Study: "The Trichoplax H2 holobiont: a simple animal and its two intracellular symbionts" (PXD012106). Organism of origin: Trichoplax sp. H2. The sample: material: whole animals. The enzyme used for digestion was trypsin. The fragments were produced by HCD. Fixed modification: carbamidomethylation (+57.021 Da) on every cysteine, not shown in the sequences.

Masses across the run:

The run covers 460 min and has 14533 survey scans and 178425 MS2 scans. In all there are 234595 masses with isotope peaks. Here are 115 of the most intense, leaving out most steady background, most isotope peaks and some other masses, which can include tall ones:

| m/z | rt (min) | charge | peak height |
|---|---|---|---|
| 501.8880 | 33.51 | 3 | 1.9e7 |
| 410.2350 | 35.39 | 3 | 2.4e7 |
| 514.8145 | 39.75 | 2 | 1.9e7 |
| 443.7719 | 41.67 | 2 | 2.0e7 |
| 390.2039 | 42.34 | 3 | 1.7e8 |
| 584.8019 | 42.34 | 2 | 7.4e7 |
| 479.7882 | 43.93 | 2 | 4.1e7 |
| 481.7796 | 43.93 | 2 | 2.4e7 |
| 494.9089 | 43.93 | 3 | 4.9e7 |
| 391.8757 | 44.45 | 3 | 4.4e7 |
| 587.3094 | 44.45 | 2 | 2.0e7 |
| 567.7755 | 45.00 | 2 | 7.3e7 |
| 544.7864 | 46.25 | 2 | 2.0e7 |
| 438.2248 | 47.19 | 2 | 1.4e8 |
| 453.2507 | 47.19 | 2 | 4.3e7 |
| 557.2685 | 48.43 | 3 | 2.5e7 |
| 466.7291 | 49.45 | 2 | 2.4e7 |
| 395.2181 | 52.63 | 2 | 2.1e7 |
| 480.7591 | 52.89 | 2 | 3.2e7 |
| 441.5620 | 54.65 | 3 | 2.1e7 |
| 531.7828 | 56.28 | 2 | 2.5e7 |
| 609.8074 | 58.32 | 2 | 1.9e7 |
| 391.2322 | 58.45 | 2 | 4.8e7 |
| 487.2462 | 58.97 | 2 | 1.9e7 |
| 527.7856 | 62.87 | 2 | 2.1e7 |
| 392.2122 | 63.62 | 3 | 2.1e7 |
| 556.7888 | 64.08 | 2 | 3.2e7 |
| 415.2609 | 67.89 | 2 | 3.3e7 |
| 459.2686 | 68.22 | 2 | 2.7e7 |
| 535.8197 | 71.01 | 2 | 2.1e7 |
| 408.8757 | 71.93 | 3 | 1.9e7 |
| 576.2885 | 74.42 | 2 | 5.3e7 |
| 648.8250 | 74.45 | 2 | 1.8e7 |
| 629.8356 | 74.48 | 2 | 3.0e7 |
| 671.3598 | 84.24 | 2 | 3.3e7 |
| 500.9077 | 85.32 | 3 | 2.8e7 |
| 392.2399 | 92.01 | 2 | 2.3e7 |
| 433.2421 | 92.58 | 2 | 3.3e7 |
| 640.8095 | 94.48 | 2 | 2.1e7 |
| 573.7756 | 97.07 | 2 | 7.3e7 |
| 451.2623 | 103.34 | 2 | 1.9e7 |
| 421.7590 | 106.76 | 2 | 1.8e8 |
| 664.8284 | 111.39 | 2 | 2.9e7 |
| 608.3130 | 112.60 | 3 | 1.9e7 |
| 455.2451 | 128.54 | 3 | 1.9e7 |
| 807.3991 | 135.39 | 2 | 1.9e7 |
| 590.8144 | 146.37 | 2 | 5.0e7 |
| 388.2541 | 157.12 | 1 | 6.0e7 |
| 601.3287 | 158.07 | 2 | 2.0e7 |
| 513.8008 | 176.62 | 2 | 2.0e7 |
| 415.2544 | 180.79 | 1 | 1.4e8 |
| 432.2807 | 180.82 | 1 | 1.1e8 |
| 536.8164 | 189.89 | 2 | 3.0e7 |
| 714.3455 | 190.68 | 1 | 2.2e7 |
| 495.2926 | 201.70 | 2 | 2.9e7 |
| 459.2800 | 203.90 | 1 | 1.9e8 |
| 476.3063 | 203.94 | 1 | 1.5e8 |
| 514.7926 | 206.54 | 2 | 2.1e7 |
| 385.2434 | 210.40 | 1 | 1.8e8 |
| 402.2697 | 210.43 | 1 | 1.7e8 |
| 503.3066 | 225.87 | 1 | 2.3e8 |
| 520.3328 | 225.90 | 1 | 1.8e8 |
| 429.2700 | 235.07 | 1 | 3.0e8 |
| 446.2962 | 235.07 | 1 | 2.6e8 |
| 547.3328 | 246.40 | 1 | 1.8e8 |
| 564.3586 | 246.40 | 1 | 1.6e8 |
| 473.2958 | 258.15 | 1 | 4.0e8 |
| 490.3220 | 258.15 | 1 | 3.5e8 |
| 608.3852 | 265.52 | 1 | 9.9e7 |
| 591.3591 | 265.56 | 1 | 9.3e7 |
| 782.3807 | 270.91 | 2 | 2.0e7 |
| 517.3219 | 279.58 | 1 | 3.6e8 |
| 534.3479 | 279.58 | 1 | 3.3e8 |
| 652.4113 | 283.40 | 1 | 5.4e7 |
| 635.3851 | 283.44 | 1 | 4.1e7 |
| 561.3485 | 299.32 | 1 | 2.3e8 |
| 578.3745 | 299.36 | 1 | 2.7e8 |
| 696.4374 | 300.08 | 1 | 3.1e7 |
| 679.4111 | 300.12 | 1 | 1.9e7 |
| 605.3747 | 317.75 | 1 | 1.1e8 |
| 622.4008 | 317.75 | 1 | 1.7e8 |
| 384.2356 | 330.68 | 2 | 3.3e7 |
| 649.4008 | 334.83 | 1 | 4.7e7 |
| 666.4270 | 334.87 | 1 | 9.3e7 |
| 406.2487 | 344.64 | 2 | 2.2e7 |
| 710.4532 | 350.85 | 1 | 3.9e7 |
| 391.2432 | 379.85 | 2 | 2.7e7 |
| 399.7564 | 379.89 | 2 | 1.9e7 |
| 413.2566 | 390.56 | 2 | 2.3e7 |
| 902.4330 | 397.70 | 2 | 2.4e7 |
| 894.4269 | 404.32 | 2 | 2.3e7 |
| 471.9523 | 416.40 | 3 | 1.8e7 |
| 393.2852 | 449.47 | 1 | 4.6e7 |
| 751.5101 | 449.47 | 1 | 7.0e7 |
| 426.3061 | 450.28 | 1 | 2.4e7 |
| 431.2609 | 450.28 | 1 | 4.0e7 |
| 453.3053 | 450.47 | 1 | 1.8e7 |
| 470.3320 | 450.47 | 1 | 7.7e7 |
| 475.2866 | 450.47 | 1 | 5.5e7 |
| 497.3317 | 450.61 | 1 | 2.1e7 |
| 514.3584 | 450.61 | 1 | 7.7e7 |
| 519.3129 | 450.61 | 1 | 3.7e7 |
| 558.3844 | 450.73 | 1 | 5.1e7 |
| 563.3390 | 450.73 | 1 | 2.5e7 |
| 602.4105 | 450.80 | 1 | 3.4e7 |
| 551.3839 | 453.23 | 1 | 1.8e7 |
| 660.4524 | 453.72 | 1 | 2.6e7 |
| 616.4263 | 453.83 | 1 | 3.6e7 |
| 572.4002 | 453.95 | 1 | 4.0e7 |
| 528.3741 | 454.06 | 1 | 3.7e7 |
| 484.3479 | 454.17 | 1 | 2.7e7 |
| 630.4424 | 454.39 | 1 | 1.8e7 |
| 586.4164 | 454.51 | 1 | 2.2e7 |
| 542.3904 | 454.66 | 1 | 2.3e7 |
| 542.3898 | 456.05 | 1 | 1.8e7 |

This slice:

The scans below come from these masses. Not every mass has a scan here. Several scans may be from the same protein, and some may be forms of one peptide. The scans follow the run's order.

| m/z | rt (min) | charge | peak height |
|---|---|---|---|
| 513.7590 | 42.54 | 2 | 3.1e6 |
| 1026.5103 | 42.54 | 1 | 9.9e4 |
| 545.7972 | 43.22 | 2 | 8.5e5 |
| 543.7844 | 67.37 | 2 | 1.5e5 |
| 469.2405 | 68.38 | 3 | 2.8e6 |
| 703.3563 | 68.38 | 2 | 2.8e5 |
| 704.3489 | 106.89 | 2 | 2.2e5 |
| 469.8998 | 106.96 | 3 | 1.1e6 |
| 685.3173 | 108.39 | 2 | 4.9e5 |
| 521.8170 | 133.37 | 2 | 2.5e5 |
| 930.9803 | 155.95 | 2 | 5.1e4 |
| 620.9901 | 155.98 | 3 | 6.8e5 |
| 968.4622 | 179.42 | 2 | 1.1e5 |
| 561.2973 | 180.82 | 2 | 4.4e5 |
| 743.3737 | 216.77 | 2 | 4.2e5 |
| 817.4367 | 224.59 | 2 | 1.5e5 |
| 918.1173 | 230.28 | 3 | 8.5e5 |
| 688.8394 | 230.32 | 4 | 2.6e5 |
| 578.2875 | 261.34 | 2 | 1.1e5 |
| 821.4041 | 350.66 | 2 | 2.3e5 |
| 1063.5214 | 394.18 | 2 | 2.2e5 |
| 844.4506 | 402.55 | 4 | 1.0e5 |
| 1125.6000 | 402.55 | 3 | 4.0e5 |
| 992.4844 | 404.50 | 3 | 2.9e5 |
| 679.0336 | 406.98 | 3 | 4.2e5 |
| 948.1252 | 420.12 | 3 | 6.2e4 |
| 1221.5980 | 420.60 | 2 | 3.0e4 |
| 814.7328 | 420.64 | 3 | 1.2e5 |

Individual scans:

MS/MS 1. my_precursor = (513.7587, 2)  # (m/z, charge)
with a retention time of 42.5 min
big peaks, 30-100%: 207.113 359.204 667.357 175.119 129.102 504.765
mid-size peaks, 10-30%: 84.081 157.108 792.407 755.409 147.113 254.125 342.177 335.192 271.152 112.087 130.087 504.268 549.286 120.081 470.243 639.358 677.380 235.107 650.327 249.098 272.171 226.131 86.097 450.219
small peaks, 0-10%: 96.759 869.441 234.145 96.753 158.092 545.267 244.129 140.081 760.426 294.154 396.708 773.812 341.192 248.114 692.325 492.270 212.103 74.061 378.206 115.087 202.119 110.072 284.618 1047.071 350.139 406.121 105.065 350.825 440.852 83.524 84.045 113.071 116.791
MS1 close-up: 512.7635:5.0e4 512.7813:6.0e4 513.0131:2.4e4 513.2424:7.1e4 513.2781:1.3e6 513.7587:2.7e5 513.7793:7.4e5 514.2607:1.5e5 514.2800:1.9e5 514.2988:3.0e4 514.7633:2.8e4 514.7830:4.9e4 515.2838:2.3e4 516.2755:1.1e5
Ranked matches:
1. SFDKVDTSK (very strong)
Peak labels: imm(T) (74.06) | imm(K-NH3) (84.08) | imm(F) (120.08) | y1-H2O (129.10) | y1-NH3 (130.09) | y1 (147.11) | a2 (207.11) | y2 (234.15) | b2 (235.11) | y3 (335.19) | b3 (350.14) | y7++ (396.71) | y4 (450.22) | y8++ (470.24) | y5 (549.29) | y6 (677.38) | b6 (692.33) | y7 (792.41)
Probably mixed in: RNPIGEPSR [z=2] - y1 (175.12) | b2 (271.15) | y3 (359.20) | y5 (545.27) | b6 (667.36) | y7 (755.41) | y8 (869.44)

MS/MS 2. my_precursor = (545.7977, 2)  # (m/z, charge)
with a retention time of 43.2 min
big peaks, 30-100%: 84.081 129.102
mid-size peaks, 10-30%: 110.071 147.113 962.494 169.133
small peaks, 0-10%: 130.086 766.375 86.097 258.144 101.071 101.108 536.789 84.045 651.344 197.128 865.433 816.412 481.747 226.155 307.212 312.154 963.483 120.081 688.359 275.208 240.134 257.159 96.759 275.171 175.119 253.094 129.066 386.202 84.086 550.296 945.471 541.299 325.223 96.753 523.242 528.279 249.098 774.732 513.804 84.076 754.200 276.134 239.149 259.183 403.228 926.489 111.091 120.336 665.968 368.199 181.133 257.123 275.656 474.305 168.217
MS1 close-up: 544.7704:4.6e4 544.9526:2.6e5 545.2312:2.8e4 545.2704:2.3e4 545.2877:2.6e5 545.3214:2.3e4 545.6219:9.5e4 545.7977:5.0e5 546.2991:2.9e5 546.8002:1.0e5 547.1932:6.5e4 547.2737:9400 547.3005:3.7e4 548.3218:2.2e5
Ranked matches:
1. KPVDTFQQK (very strong)
Peak labels: imm(Q-NH3) (84.05) | imm(K-NH3) (84.08) | imm(Q) (101.07) | a1 (101.11) | imm(F) (120.08) | y1-H2O (129.10) | y1-NH3 (130.09) | y1 (147.11) | b2 (226.16) | y2-H2O (257.16) | y2-NH3 (258.14) | y2 (275.17) | y4++ (275.66) | b3-H2O (307.21) | PVD internal (312.15) | b3 (325.22) | y3-NH3 (386.20) | y3 (403.23) | y8++ (481.75) | precursor-H2O++ (536.79) | b5 (541.30) | y4 (550.30) | y5 (651.34) | b6 (688.36) | y6 (766.38) | b7 (816.41) | y7 (865.43) | b8-H2O (926.49) | y8-NH3 (945.47) | y8 (962.49)

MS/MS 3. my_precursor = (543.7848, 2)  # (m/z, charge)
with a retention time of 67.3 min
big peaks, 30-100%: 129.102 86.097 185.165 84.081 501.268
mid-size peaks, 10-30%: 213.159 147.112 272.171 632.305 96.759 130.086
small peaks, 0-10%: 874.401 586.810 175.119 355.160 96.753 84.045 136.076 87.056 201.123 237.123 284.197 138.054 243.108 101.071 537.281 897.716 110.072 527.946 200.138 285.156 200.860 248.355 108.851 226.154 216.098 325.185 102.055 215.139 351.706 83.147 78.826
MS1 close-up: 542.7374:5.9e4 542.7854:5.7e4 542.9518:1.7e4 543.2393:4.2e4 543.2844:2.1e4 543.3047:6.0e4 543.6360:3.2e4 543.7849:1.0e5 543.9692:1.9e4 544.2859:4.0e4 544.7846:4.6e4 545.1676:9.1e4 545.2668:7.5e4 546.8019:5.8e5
Ranked matches:
1. VLNQMPQEK (strong)
Peak labels: imm(E-H2O) (84.05) | imm(K-NH3) (84.08) | imm(L/I) (86.10) | imm(N) (87.06) | imm(Q) (101.07) | imm(E) (102.06) | y1-H2O (129.10) | y1-NH3 (130.09) | y1 (147.11) | a2 (185.17) | b2 (213.16) | NQ internal (243.11) | PQE internal (355.16) | y4 (501.27) | y5 (632.31) | y7 (874.40)

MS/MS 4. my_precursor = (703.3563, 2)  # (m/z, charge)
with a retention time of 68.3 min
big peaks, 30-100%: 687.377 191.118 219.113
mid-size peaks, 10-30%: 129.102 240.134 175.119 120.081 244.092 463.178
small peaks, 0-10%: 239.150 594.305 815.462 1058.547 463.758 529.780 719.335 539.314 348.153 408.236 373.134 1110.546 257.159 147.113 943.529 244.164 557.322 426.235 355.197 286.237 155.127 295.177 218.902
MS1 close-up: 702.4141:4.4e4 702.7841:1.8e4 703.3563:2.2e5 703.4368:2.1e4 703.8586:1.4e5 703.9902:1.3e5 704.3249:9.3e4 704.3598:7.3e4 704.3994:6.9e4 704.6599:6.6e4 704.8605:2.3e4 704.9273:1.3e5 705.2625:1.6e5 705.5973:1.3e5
Ranked matches:
1. AFEDQKPGTSGLR (very strong)
Peak labels: imm(F) (120.08) | y1 (175.12) | a2 (191.12) | b2 (219.11) | DQ internal (244.09) | QK internal (257.16) | b3 (348.15) | EDQ internal (373.13) | y8++ (408.24) | b4 (463.18) | y9-NH3++ (463.76) | y10++ (529.78) | y11++ (594.31) | y7 (687.38) | b6 (719.34) | y8 (815.46) | y9 (943.53) | y10 (1058.55)

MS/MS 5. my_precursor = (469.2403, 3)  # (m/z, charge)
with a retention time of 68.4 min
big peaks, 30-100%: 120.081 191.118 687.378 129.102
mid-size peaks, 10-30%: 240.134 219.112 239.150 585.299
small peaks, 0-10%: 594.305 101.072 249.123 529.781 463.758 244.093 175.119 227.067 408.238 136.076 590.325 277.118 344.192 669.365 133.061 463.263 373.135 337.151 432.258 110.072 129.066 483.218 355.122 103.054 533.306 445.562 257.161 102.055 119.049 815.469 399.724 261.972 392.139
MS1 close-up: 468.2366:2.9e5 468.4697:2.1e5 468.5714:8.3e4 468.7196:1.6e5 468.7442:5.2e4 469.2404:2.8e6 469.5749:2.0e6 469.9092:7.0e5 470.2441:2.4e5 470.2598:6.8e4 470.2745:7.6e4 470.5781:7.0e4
The same neutral mass as scan 4, at another charge and at about the same time. Shared peaks include scan 4's b2, y1, y7, y8, y8++, y10++ and y11++.
Ranked matches:
1. AFEDQKPGTSGLR (very strong)
Peak labels: imm(Q) (101.07) | imm(E) (102.06) | imm(F) (120.08) | y1 (175.12) | a2 (191.12) | b2 (219.11) | DQ internal (244.09) | FE-CO internal (249.12) | QK internal (257.16) | FE internal (277.12) | y7++ (344.19) | EDQ-H2O internal (355.12) | EDQ internal (373.14) | y8-NH3++ (399.72) | y8++ (408.24) | y4 (432.26) | y12+++ (445.56) | y9-H2O++ (463.26) | y9-NH3++ (463.76) | y10++ (529.78) | y5 (533.31) | y11-H2O++ (585.30) | y6 (590.33) | y11++ (594.31) | y7-H2O (669.37) | y7 (687.38) | y8 (815.47)

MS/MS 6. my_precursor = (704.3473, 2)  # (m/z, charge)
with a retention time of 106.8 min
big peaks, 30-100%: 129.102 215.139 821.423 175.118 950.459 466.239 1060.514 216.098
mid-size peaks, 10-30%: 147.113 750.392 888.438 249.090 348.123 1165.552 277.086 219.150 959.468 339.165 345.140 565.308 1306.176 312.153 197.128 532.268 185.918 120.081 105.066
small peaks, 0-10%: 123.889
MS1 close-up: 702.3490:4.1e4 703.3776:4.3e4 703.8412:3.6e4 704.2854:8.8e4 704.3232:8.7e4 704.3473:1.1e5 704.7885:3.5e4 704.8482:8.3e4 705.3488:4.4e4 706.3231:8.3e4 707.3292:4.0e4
Ranked matches:
1. ELSQEAANVYQR (very strong)
Peak labels: y1 (175.12) | a2 (215.14) | SQ internal (216.10) | b3-H2O (312.15) | SQE internal (345.14) | y3 (466.24) | y4 (565.31) | y6 (750.39) | y7 (821.42) | y8 (950.46) | y9-H2O (1060.51) | y10 (1165.55)

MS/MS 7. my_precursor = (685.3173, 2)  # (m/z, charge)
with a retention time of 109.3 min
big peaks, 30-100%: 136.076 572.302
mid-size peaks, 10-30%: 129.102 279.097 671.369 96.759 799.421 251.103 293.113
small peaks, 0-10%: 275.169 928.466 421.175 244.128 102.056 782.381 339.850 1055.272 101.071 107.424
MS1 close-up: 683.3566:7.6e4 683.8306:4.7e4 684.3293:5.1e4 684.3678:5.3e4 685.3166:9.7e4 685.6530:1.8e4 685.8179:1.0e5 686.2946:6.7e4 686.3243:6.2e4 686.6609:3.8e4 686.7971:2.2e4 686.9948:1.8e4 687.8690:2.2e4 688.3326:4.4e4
Ranked matches:
1. YDYEQVPAEGAK (very strong)
Peak labels: imm(Q) (101.07) | imm(E) (102.06) | y1-H2O (129.10) | imm(Y) (136.08) | a2 (251.10) | y3 (275.17) | b2 (279.10) | YE internal (293.11) | y6 (572.30) | y7 (671.37) | y8 (799.42) | y9 (928.47)

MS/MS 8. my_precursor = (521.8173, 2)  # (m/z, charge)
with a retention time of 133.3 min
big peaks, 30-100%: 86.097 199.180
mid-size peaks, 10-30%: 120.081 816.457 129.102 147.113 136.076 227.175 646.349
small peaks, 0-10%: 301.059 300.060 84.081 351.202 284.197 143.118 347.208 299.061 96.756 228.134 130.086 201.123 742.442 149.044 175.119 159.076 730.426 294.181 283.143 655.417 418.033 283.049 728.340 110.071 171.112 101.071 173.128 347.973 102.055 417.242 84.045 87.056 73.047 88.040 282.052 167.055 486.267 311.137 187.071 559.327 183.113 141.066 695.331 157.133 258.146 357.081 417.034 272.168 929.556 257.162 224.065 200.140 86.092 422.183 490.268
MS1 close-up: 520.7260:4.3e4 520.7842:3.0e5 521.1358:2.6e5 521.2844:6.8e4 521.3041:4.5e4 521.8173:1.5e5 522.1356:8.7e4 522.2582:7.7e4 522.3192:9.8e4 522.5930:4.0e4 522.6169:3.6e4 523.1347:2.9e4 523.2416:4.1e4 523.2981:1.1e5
Ranked matches:
1. IIGISAANGVK (very strong)
Peak labels: imm(K-NH3) (84.08) | imm(L/I) (86.10) | imm(N) (87.06) | y1-H2O (129.10) | y1-NH3 (130.09) | SA-H2O internal (141.07) | IG-CO internal (143.12) | y1 (147.11) | SA internal (159.08) | IG internal (171.11) | IS-CO internal (173.13) | IS-H2O internal (183.11) | a2 (199.18) | IS internal (201.12) | b2 (227.18) | GIS internal (258.15) | b3 (284.20) | y4 (417.24) | y6 (559.33) | y7 (646.35) | y9 (816.46) | y10 (929.56)

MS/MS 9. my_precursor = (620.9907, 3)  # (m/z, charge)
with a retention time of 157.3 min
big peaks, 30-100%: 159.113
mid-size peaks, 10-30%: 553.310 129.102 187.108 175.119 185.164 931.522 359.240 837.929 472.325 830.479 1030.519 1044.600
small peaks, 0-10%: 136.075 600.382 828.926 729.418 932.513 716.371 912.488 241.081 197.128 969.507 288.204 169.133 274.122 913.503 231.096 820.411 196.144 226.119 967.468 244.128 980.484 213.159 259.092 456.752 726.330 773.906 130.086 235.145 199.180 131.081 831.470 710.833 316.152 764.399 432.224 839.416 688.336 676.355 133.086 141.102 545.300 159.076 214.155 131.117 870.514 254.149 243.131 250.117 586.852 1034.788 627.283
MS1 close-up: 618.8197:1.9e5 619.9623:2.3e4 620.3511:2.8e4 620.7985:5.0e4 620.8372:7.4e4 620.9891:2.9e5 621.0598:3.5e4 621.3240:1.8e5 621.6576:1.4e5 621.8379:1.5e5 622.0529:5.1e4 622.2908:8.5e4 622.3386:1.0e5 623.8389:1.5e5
Ranked matches:
1. SVEEEDKLTTEQLAIR (very strong)
Peak labels: a2 (159.11) | y1 (175.12) | b2 (187.11) | TE internal (231.10) | EE-H2O internal (241.08) | DK internal (244.13) | EE internal (259.09) | y2 (288.20) | b3 (316.15) | y3 (359.24) | y4 (472.33) | y10++ (586.85) | y5 (600.38) | y6 (729.42) | y13-H2O++ (764.40) | y14-H2O++ (828.93) | y7 (830.48) | y14++ (837.93) | y8-H2O (913.50) | y8 (931.52) | y9 (1044.60)
Probably mixed in: SALGPVYPPSPR [z=2] - b2 (159.08) | y5 (553.31) | y6 (716.37) | y8 (912.49) | b10 (969.51)

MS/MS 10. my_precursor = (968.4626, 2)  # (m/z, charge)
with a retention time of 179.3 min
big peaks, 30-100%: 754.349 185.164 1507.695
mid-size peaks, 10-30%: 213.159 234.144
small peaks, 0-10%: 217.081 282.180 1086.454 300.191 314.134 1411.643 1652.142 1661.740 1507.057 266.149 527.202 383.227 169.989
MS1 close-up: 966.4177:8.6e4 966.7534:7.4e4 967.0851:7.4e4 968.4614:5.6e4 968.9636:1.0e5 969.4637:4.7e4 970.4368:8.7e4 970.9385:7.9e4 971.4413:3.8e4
Ranked matches:
1. LVSEPPAGVTFDSESADSK (strong)
Peak labels: a2 (185.16) | b2 (213.16) | SE internal (217.08) | y2 (234.14) | PPA internal (266.15) | b3-H2O (282.18) | b3 (300.19) | SEP internal (314.13) | y15++ (754.35) | y10 (1086.45) | y15 (1507.70)

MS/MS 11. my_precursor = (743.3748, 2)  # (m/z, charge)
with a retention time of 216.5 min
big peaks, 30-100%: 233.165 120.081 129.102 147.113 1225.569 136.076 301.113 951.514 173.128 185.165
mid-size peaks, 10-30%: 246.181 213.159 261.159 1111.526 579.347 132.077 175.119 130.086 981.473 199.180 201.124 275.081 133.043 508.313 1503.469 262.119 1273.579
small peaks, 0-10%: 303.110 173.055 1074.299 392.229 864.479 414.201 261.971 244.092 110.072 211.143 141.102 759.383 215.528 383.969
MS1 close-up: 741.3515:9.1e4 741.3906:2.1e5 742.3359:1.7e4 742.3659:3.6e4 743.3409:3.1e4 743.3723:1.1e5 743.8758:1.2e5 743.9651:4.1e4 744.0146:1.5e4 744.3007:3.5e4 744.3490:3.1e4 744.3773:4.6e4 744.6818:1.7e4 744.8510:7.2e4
Ranked matches:
1. IFNCSDAVAYVVK (very strong)
Peak labels: imm(F) (120.08) | y1-H2O (129.10) | y1-NH3 (130.09) | imm(C(cam)) (133.04) | imm(Y) (136.08) | y1 (147.11) | a2 (233.17) | y2 (246.18) | b2 (261.16) | FN internal (262.12) | NC internal (275.08) | y4 (508.31) | y5 (579.35) | y8 (864.48) | y9 (951.51)

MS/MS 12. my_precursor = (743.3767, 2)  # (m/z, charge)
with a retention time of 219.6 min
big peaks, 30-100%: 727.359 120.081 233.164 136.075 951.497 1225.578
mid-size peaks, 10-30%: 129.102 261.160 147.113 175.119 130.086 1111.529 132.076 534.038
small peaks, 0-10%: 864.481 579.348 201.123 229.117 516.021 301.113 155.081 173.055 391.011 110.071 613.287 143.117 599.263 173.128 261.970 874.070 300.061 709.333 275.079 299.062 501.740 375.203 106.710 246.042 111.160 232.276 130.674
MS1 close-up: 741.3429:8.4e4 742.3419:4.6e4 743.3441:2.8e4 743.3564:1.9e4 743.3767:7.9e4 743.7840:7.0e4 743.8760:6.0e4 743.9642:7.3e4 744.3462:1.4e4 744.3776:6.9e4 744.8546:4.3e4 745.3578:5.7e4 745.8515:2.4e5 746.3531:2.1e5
Same precursor as scan 11, but 3 min later. The peaks in common include that scan's b2, y1, y5, y8 and y9.
Ranked matches:
1. IFNCSDAVAYVVK (very strong)
Peak labels: imm(F) (120.08) | y1-H2O (129.10) | y1-NH3 (130.09) | imm(Y) (136.08) | y1 (147.11) | a2 (233.16) | b2 (261.16) | NC internal (275.08) | b3 (375.20) | y5 (579.35) | y11++ (613.29) | y8 (864.48) | y9 (951.50) | y10 (1111.53) | y11 (1225.58)

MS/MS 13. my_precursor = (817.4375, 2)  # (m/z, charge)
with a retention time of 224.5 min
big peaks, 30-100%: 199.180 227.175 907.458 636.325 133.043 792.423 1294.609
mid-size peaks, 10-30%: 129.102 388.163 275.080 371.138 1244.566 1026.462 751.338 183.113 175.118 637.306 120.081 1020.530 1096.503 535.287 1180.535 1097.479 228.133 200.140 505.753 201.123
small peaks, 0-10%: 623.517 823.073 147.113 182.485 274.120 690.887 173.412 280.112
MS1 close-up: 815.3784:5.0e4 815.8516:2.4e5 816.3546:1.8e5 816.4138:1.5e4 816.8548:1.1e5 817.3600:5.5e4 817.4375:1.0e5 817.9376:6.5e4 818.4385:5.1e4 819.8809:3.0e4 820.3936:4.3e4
Ranked matches:
1. IIINCLN[Deamidated]GVTGPYAK (very strong)
Peak labels: y1-H2O (129.10) | imm(C(cam)) (133.04) | y1 (147.11) | a2 (199.18) | y2-H2O (200.14) | y2-NH3 (201.12) | b2 (227.18) | IN internal (228.13) | CL internal (274.12) | NC internal (275.08) | INC internal (388.16) | y5 (535.29) | y6 (636.33) | y8 (792.42) | y9 (907.46) | y10 (1020.53) | y12 (1294.61)

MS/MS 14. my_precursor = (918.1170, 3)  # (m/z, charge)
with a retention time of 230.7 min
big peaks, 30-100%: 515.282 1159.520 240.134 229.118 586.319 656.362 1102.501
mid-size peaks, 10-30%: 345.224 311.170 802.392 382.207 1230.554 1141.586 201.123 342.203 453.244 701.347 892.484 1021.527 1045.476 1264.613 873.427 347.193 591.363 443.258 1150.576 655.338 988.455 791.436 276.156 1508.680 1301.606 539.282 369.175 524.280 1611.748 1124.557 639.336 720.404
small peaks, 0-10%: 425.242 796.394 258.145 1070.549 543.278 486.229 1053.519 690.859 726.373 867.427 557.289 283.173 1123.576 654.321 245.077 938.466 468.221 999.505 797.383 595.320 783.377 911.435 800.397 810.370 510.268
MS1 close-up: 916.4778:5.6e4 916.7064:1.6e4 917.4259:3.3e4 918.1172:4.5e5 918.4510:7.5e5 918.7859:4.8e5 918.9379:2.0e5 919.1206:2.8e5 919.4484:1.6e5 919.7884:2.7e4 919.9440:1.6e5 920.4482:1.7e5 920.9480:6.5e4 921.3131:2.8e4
Ranked matches:
1. DLITNVGSGAAAAPAAAAAGGGDATDAPAAEK (very strong)
Peak labels: a2 (201.12) | b2 (229.12) | AAP internal (240.13) | y5++ (258.15) | y2 (276.16) | AAAP internal (311.17) | b3 (342.20) | y3 (347.19) | PAAE internal (369.18) | PAAAA internal (382.21) | b4-H2O (425.24) | PAAAAA internal (453.24) | y5 (515.28) | b5-H2O (539.28) | b5 (557.29) | y6 (586.32) | b6-NH3 (639.34) | b6 (656.36) | y7 (701.35) | b8-NH3 (783.38) | y19-H2O++ (797.38) | y8 (802.39) | y9 (873.43) | b10-NH3 (911.44) | y10 (988.46) | b11 (999.51) | y11 (1045.48) | b12-NH3 (1053.52) | b12 (1070.55) | y12 (1102.50) | b13-H2O (1123.58) | b13-NH3 (1124.56) | b13 (1141.59) | y13 (1159.52) | y14 (1230.55) | y15 (1301.61) | y19 (1611.75)

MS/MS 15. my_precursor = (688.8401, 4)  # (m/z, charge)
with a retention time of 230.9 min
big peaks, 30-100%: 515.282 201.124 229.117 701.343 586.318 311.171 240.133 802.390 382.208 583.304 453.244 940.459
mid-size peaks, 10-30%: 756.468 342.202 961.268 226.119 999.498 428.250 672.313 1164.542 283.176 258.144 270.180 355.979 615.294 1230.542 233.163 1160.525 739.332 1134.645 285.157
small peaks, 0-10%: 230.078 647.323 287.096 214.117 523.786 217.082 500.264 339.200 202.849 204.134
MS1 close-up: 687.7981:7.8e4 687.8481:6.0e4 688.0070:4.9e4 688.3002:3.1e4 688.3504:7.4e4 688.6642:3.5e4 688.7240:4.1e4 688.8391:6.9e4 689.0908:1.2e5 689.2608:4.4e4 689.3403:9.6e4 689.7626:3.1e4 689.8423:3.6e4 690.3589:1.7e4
Same neutral mass as scan 14, at another charge and at about the same time. The peaks in common include scan 14's b3, b11, y5, y5++, y6, y7, y8 and y14.
Ranked matches:
1. DLITNVGSGAAAAPAAAAAGGGDATDAPAAEK (strong)
Peak labels: a2 (201.12) | NV internal (214.12) | TD internal (217.08) | b2 (229.12) | GGD internal (230.08) | AAP internal (240.13) | y5++ (258.14) | AAAA internal (285.16) | GGGD internal (287.10) | AAAP internal (311.17) | b3 (342.20) | PAAAA internal (382.21) | ITNV internal (428.25) | PAAAAA internal (453.24) | y5 (515.28) | y6 (586.32) | y7 (701.34) | y8 (802.39) | b11 (999.50) | y14 (1230.54)

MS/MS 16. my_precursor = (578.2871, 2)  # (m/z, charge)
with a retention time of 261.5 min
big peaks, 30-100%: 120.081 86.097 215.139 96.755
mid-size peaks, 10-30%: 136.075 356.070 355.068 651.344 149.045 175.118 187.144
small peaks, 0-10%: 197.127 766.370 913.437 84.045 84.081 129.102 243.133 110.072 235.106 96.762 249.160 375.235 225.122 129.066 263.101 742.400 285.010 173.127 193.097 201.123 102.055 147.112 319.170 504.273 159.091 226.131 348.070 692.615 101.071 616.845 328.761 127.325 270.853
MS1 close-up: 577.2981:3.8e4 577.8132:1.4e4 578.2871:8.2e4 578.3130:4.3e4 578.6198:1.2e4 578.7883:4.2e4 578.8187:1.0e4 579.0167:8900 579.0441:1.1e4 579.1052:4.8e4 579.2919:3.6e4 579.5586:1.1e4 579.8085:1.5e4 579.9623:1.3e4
Ranked matches:
1. ELFDFESIR (very strong)
Peak labels: imm(E-H2O) (84.05) | imm(L/I) (86.10) | a1 (102.06) | imm(F) (120.08) | SI-CO internal (173.13) | y1 (175.12) | SI internal (201.12) | a2 (215.14) | b2-H2O (225.12) | FD-CO internal (235.11) | b2 (243.13) | FD internal (263.10) | y3 (375.24) | y4 (504.27) | y5 (651.34) | y6 (766.37) | y7 (913.44)

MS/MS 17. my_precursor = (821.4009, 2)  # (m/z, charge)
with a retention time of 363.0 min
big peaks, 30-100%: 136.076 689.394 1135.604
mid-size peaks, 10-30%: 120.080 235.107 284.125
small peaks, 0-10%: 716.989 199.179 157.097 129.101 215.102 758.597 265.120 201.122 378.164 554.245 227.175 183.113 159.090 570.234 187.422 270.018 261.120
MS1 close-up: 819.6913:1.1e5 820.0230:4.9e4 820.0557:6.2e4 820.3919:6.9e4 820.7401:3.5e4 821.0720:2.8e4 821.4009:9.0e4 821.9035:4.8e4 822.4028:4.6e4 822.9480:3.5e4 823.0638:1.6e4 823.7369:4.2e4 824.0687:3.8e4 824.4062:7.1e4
Ranked matches:
1. VDYEPYWPNLFAK (strong)
Peak labels: imm(F) (120.08) | y1-H2O (129.10) | imm(Y) (136.08) | imm(W) (159.09) | y2-NH3 (201.12) | b2 (215.10) | b3 (378.16) | y6 (689.39) | y9 (1135.60)

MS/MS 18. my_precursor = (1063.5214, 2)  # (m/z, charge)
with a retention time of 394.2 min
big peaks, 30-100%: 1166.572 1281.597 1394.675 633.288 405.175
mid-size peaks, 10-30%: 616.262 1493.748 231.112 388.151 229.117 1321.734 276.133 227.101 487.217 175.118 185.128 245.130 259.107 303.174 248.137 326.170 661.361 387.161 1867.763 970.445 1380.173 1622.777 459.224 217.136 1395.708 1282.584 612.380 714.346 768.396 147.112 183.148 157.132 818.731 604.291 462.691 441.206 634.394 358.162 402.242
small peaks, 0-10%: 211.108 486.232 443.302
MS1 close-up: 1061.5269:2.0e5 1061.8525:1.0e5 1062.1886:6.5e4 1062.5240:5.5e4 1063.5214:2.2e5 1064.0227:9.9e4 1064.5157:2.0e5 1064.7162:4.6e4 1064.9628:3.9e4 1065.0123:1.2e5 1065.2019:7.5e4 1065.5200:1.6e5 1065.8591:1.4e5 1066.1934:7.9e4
Ranked matches:
1. QFEVEVIDPVSDYVDLMK (very strong)
Peak labels: y1 (147.11) | EV-H2O internal (211.11) | LM-CO internal (217.14) | EV internal (229.12) | LM internal (245.13) | a2 (248.14) | b2-NH3 (259.11) | b2 (276.13) | IDP internal (326.17) | EVE internal (358.16) | b3-H2O (387.16) | b3-NH3 (388.15) | b3 (405.18) | VDLM internal (459.22) | b4-H2O (486.23) | b4-NH3 (487.22) | b5-NH3 (616.26) | b5 (633.29) | b6-H2O (714.35) | y6 (768.40) | y8 (970.45) | y10 (1166.57) | y11 (1281.60) | y12 (1394.68) | y13 (1493.75) | y14 (1622.78)

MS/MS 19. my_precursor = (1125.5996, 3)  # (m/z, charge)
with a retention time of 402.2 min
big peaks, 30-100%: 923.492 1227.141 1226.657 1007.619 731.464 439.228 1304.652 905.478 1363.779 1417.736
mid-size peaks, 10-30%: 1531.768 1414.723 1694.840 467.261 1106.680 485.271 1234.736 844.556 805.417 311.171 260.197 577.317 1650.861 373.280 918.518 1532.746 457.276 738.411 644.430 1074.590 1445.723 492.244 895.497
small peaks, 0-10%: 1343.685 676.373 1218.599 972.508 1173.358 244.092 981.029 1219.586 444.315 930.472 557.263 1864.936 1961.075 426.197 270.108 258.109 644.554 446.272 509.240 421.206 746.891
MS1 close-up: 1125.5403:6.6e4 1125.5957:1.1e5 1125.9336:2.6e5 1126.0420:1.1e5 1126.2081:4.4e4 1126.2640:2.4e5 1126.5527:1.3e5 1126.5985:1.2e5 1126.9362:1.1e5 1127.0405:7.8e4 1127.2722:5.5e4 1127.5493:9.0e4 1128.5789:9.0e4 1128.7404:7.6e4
Ranked matches:
1. LGSGGLPGVGQPPPEAPNVDTAEQVYISSLALLK (strong)
Peak labels: EQ internal (258.11) | y2 (260.20) | PNV internal (311.17) | y3 (373.28) | PPPE internal (421.21) | PNVD internal (426.20) | PGVGQ internal (439.23) | y4 (444.32) | a6 (457.28) | b6-H2O (467.26) | b6 (485.27) | PPPEA internal (492.24) | y6 (644.43) | y7 (731.46) | b9 (738.41) | y8 (844.56) | a11 (895.50) | b11-H2O (905.48) | b11 (923.49) | y18-NH3++ (972.51) | y18++ (981.03) | y9 (1007.62) | y10 (1106.68) | y23++ (1226.66) | y11 (1234.74) | b15 (1343.69) | y12 (1363.78) | b16 (1414.72) | y18 (1961.08)

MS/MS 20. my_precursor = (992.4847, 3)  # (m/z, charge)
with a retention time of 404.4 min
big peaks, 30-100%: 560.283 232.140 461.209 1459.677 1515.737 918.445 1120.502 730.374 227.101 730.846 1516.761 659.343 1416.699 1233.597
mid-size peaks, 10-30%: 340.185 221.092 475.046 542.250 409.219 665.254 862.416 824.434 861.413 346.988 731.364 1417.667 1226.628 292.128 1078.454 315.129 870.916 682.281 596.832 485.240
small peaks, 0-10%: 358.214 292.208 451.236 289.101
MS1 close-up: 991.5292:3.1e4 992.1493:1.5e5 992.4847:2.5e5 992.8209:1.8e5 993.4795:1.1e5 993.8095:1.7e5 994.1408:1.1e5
Ranked matches:
1. GYAENFIQAIHTAVPELSDGMAVVGGDGR isolated at M+1 (very strong)
Peak labels: b2 (221.09) | PE internal (227.10) | y2 (232.14) | b3 (292.13) | AEN internal (315.13) | PEL internal (340.19) | HTAV internal (409.22) | y5 (461.21) | y6 (560.28) | y7 (659.34) | b6-NH3 (665.25) | b6 (682.28) | y8 (730.37) | y9 (861.41) | b16-H2O++ (862.42) | y10 (918.45) | y12 (1120.50) | y13 (1233.60) | b13 (1416.70) | y15 (1459.68) | b14 (1515.74)

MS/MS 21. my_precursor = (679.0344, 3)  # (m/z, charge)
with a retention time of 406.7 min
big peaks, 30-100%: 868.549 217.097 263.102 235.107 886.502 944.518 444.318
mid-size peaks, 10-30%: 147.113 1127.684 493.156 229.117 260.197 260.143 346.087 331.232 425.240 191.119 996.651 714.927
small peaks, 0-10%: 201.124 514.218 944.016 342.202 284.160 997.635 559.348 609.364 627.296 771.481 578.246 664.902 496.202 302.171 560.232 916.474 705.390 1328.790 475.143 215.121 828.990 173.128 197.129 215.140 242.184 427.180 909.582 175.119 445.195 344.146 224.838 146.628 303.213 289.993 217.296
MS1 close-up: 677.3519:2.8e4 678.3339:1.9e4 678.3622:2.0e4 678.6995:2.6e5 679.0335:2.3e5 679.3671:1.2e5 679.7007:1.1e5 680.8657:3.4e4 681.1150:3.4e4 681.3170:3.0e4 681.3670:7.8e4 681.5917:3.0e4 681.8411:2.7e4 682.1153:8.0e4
Ranked matches:
1. FDDDITSIMKPLVDLALK isolated at M+1 (very strong)
Peak labels: y1 (147.11) | SI-CO internal (173.13) | IT-H2O internal (197.13) | SI internal (201.12) | IT internal (215.14) | DI internal (229.12) | a2 (235.11) | y2-H2O (242.18) | MK internal (260.14) | y2 (260.20) | b2 (263.10) | ITS-H2O internal (284.16) | ITS internal (302.17) | y3 (331.23) | DDI internal (344.15) | DDD internal (346.09) | PLVD internal (425.24) | y4 (444.32) | DDIT internal (445.20) | b4-H2O (475.14) | b4 (493.16) | y5 (559.35) | PLVDLA internal (609.36) | y13++ (714.93) | y15++ (828.99) | y8 (868.55) | y16++ (886.50) | y17++ (944.02) | y17++ iso1 (944.52) | y9 (996.65) | y10 (1127.68)

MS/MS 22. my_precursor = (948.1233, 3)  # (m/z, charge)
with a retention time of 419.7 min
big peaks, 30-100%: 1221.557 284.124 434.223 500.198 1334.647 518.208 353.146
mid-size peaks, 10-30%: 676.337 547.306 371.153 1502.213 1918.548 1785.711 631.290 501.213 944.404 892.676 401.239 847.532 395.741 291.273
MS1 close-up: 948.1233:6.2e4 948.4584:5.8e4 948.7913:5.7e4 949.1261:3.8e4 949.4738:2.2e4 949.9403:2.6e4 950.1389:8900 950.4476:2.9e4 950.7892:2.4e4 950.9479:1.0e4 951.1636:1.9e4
Ranked matches:
1. [Acetyl]-ASTSELACVYSALILSDDEVEITADK (weak)
Peak labels: b3-H2O (284.12) | b4-H2O (371.15) | y4 (434.22) | b5-H2O (500.20) | b5 (518.21) | y5 (547.31) | b6 (631.29) | y11 (1221.56)

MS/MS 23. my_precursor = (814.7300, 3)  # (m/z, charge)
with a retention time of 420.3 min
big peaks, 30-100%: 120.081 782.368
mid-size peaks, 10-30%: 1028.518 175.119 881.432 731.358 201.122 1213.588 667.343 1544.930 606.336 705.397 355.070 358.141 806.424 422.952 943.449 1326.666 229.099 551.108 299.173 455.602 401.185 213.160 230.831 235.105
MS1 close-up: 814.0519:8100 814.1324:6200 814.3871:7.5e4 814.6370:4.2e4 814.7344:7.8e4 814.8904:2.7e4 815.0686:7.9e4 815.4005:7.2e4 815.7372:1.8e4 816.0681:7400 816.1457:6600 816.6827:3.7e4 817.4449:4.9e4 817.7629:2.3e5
Ranked matches:
1. AGVPMEVMGLMLGQFVDEYTVR (strong)
Peak labels: imm(F) (120.08) | y1 (175.12) | TV internal (201.12) | PM internal (229.10) | LGQ internal (299.17) | PME internal (358.14) | y5 (667.34) | y6 (782.37) | y7 (881.43) | y8 (1028.52) | y10 (1213.59) | y11 (1326.67)

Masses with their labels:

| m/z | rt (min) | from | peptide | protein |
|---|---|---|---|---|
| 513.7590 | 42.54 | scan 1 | SFDKVDTSK | Acyl carrier protein (B3RPT6) |
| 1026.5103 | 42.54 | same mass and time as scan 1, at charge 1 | SFDKVDTSK | Acyl carrier protein (B3RPT6) |
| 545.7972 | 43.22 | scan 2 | KPVDTFQQK | phosphoglucomutase (alpha-D-glucose-1,6-bisphosphate-dependent) (B3S4S6) |
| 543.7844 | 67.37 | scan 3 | VLNQMPQEK | Suppressor of forked domain-containing protein (B3RS66) |
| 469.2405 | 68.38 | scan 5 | AFEDQKPGTSGLR | phosphoglucomutase (alpha-D-glucose-1,6-bisphosphate-dependent) (B3S4S6) |
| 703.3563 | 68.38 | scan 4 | AFEDQKPGTSGLR | phosphoglucomutase (alpha-D-glucose-1,6-bisphosphate-dependent) (B3S4S6) |
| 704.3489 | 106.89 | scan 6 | ELSQEAANVYQR | Suppressor of forked domain-containing protein (B3RS66) |
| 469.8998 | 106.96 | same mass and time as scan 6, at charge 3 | ELSQEAANVYQR | Suppressor of forked domain-containing protein (B3RS66) |
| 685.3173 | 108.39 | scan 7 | YDYEQVPAEGAK | phosphoglucomutase (alpha-D-glucose-1,6-bisphosphate-dependent) (B3S4S6) |
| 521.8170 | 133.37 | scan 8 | IIGISAANGVK | phosphoglucomutase (alpha-D-glucose-1,6-bisphosphate-dependent) (B3S4S6) |
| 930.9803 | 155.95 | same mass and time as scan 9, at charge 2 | SVEEEDKLTTEQLAIR | 26S proteasome non-ATPase regulatory subunit 14 (B3SA12) |
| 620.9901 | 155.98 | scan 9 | SVEEEDKLTTEQLAIR | 26S proteasome non-ATPase regulatory subunit 14 (B3SA12) |
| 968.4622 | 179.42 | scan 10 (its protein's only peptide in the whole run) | LVSEPPAGVTFDSESADSK | N-terminal E2 ubiquitin-conjugating enzyme (B3S1U8) (rests on one peptide) |
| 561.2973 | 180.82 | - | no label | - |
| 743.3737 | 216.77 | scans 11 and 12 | IFNCSDAVAYVVK | Acyl carrier protein (B3RPT6) |
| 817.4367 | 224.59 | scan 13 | IIINCLN[Deamidated]GVTGPYAK | phosphoglucomutase (alpha-D-glucose-1,6-bisphosphate-dependent) (B3S4S6) |
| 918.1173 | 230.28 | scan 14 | DLITNVGSGAAAAPAAAAAGGGDATDAPAAEK | Large ribosomal subunit protein P1 (B3S1Z8) |
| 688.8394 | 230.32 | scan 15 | DLITNVGSGAAAAPAAAAAGGGDATDAPAAEK | Large ribosomal subunit protein P1 (B3S1Z8) |
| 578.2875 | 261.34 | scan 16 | ELFDFESIR | phosphoglucomutase (alpha-D-glucose-1,6-bisphosphate-dependent) (B3S4S6) |
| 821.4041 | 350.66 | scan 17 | VDYEPYWPNLFAK | Large ribosomal subunit protein P1 (B3S1Z8) |
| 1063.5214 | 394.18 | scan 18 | QFEVEVIDPVSDYVDLMK | phosphoglucomutase (alpha-D-glucose-1,6-bisphosphate-dependent) (B3S4S6) |
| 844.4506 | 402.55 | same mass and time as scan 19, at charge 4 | LGSGGLPGVGQPPPEAPNVDTAEQVYISSLALLK | 26S proteasome non-ATPase regulatory subunit 14 (B3SA12) |
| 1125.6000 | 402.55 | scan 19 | LGSGGLPGVGQPPPEAPNVDTAEQVYISSLALLK | 26S proteasome non-ATPase regulatory subunit 14 (B3SA12) |
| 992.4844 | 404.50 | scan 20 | GYAENFIQAIHTAVPELSDGMAVVGGDGR isolated at M+1 | phosphoglucomutase (alpha-D-glucose-1,6-bisphosphate-dependent) (B3S4S6) |
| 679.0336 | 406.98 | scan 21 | FDDDITSIMKPLVDLALK isolated at M+1 | phosphoglucomutase (alpha-D-glucose-1,6-bisphosphate-dependent) (B3S4S6) |
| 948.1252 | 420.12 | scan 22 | [Acetyl]-ASTSELACVYSALILSDDEVEITADK (uncertain) | Large ribosomal subunit protein P1 (B3S1Z8), if the peptide is right |
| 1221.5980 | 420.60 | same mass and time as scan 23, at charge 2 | AGVPMEVMGLMLGQFVDEYTVR | 26S proteasome non-ATPase regulatory subunit 14 (B3SA12) |
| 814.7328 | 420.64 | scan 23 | AGVPMEVMGLMLGQFVDEYTVR | 26S proteasome non-ATPase regulatory subunit 14 (B3SA12) |

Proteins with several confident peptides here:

- Scans 1, 11 and 12: 2 peptides of Acyl carrier protein (TRIADDRAFT_35520, B3RPT6, Trichoplax adhaerens). These scans cover residues 44-52 and 93-105 of its 110 residues.
- Scans 2, 4, 5, 7, 8, 13, 16, 18, 20 and 21: 9 peptides of phosphoglucomutase (alpha-D-glucose-1,6-bisphosphate-dependent) (TRIADDRAFT_29275, B3S4S6, Trichoplax adhaerens). These scans cover residues 13-63, 73-83, 180-206, 220-234, 429-440 and 528-545 of its 562 residues.
- Scans 3 and 6: 2 peptides of Suppressor of forked domain-containing protein (TRIADDRAFT_21977, B3RS66, Trichoplax adhaerens). These scans cover residues 302-313 and 453-461 of its 686 residues.
- Scans 9, 19 and 23: 3 peptides of 26S proteasome non-ATPase regulatory subunit 14 (TRIADDRAFT_32120, B3SA12, Trichoplax adhaerens). These scans cover residues 7-40, 47-68 and 258-273 of its 309 residues.
- Scans 14, 15 and 17: 2 peptides of Large ribosomal subunit protein P1 (TRIADDRAFT_63121, B3S1Z8, Trichoplax adhaerens). These scans cover residues 37-49 and 58-89 of its 110 residues. Scan 22 may belong here too.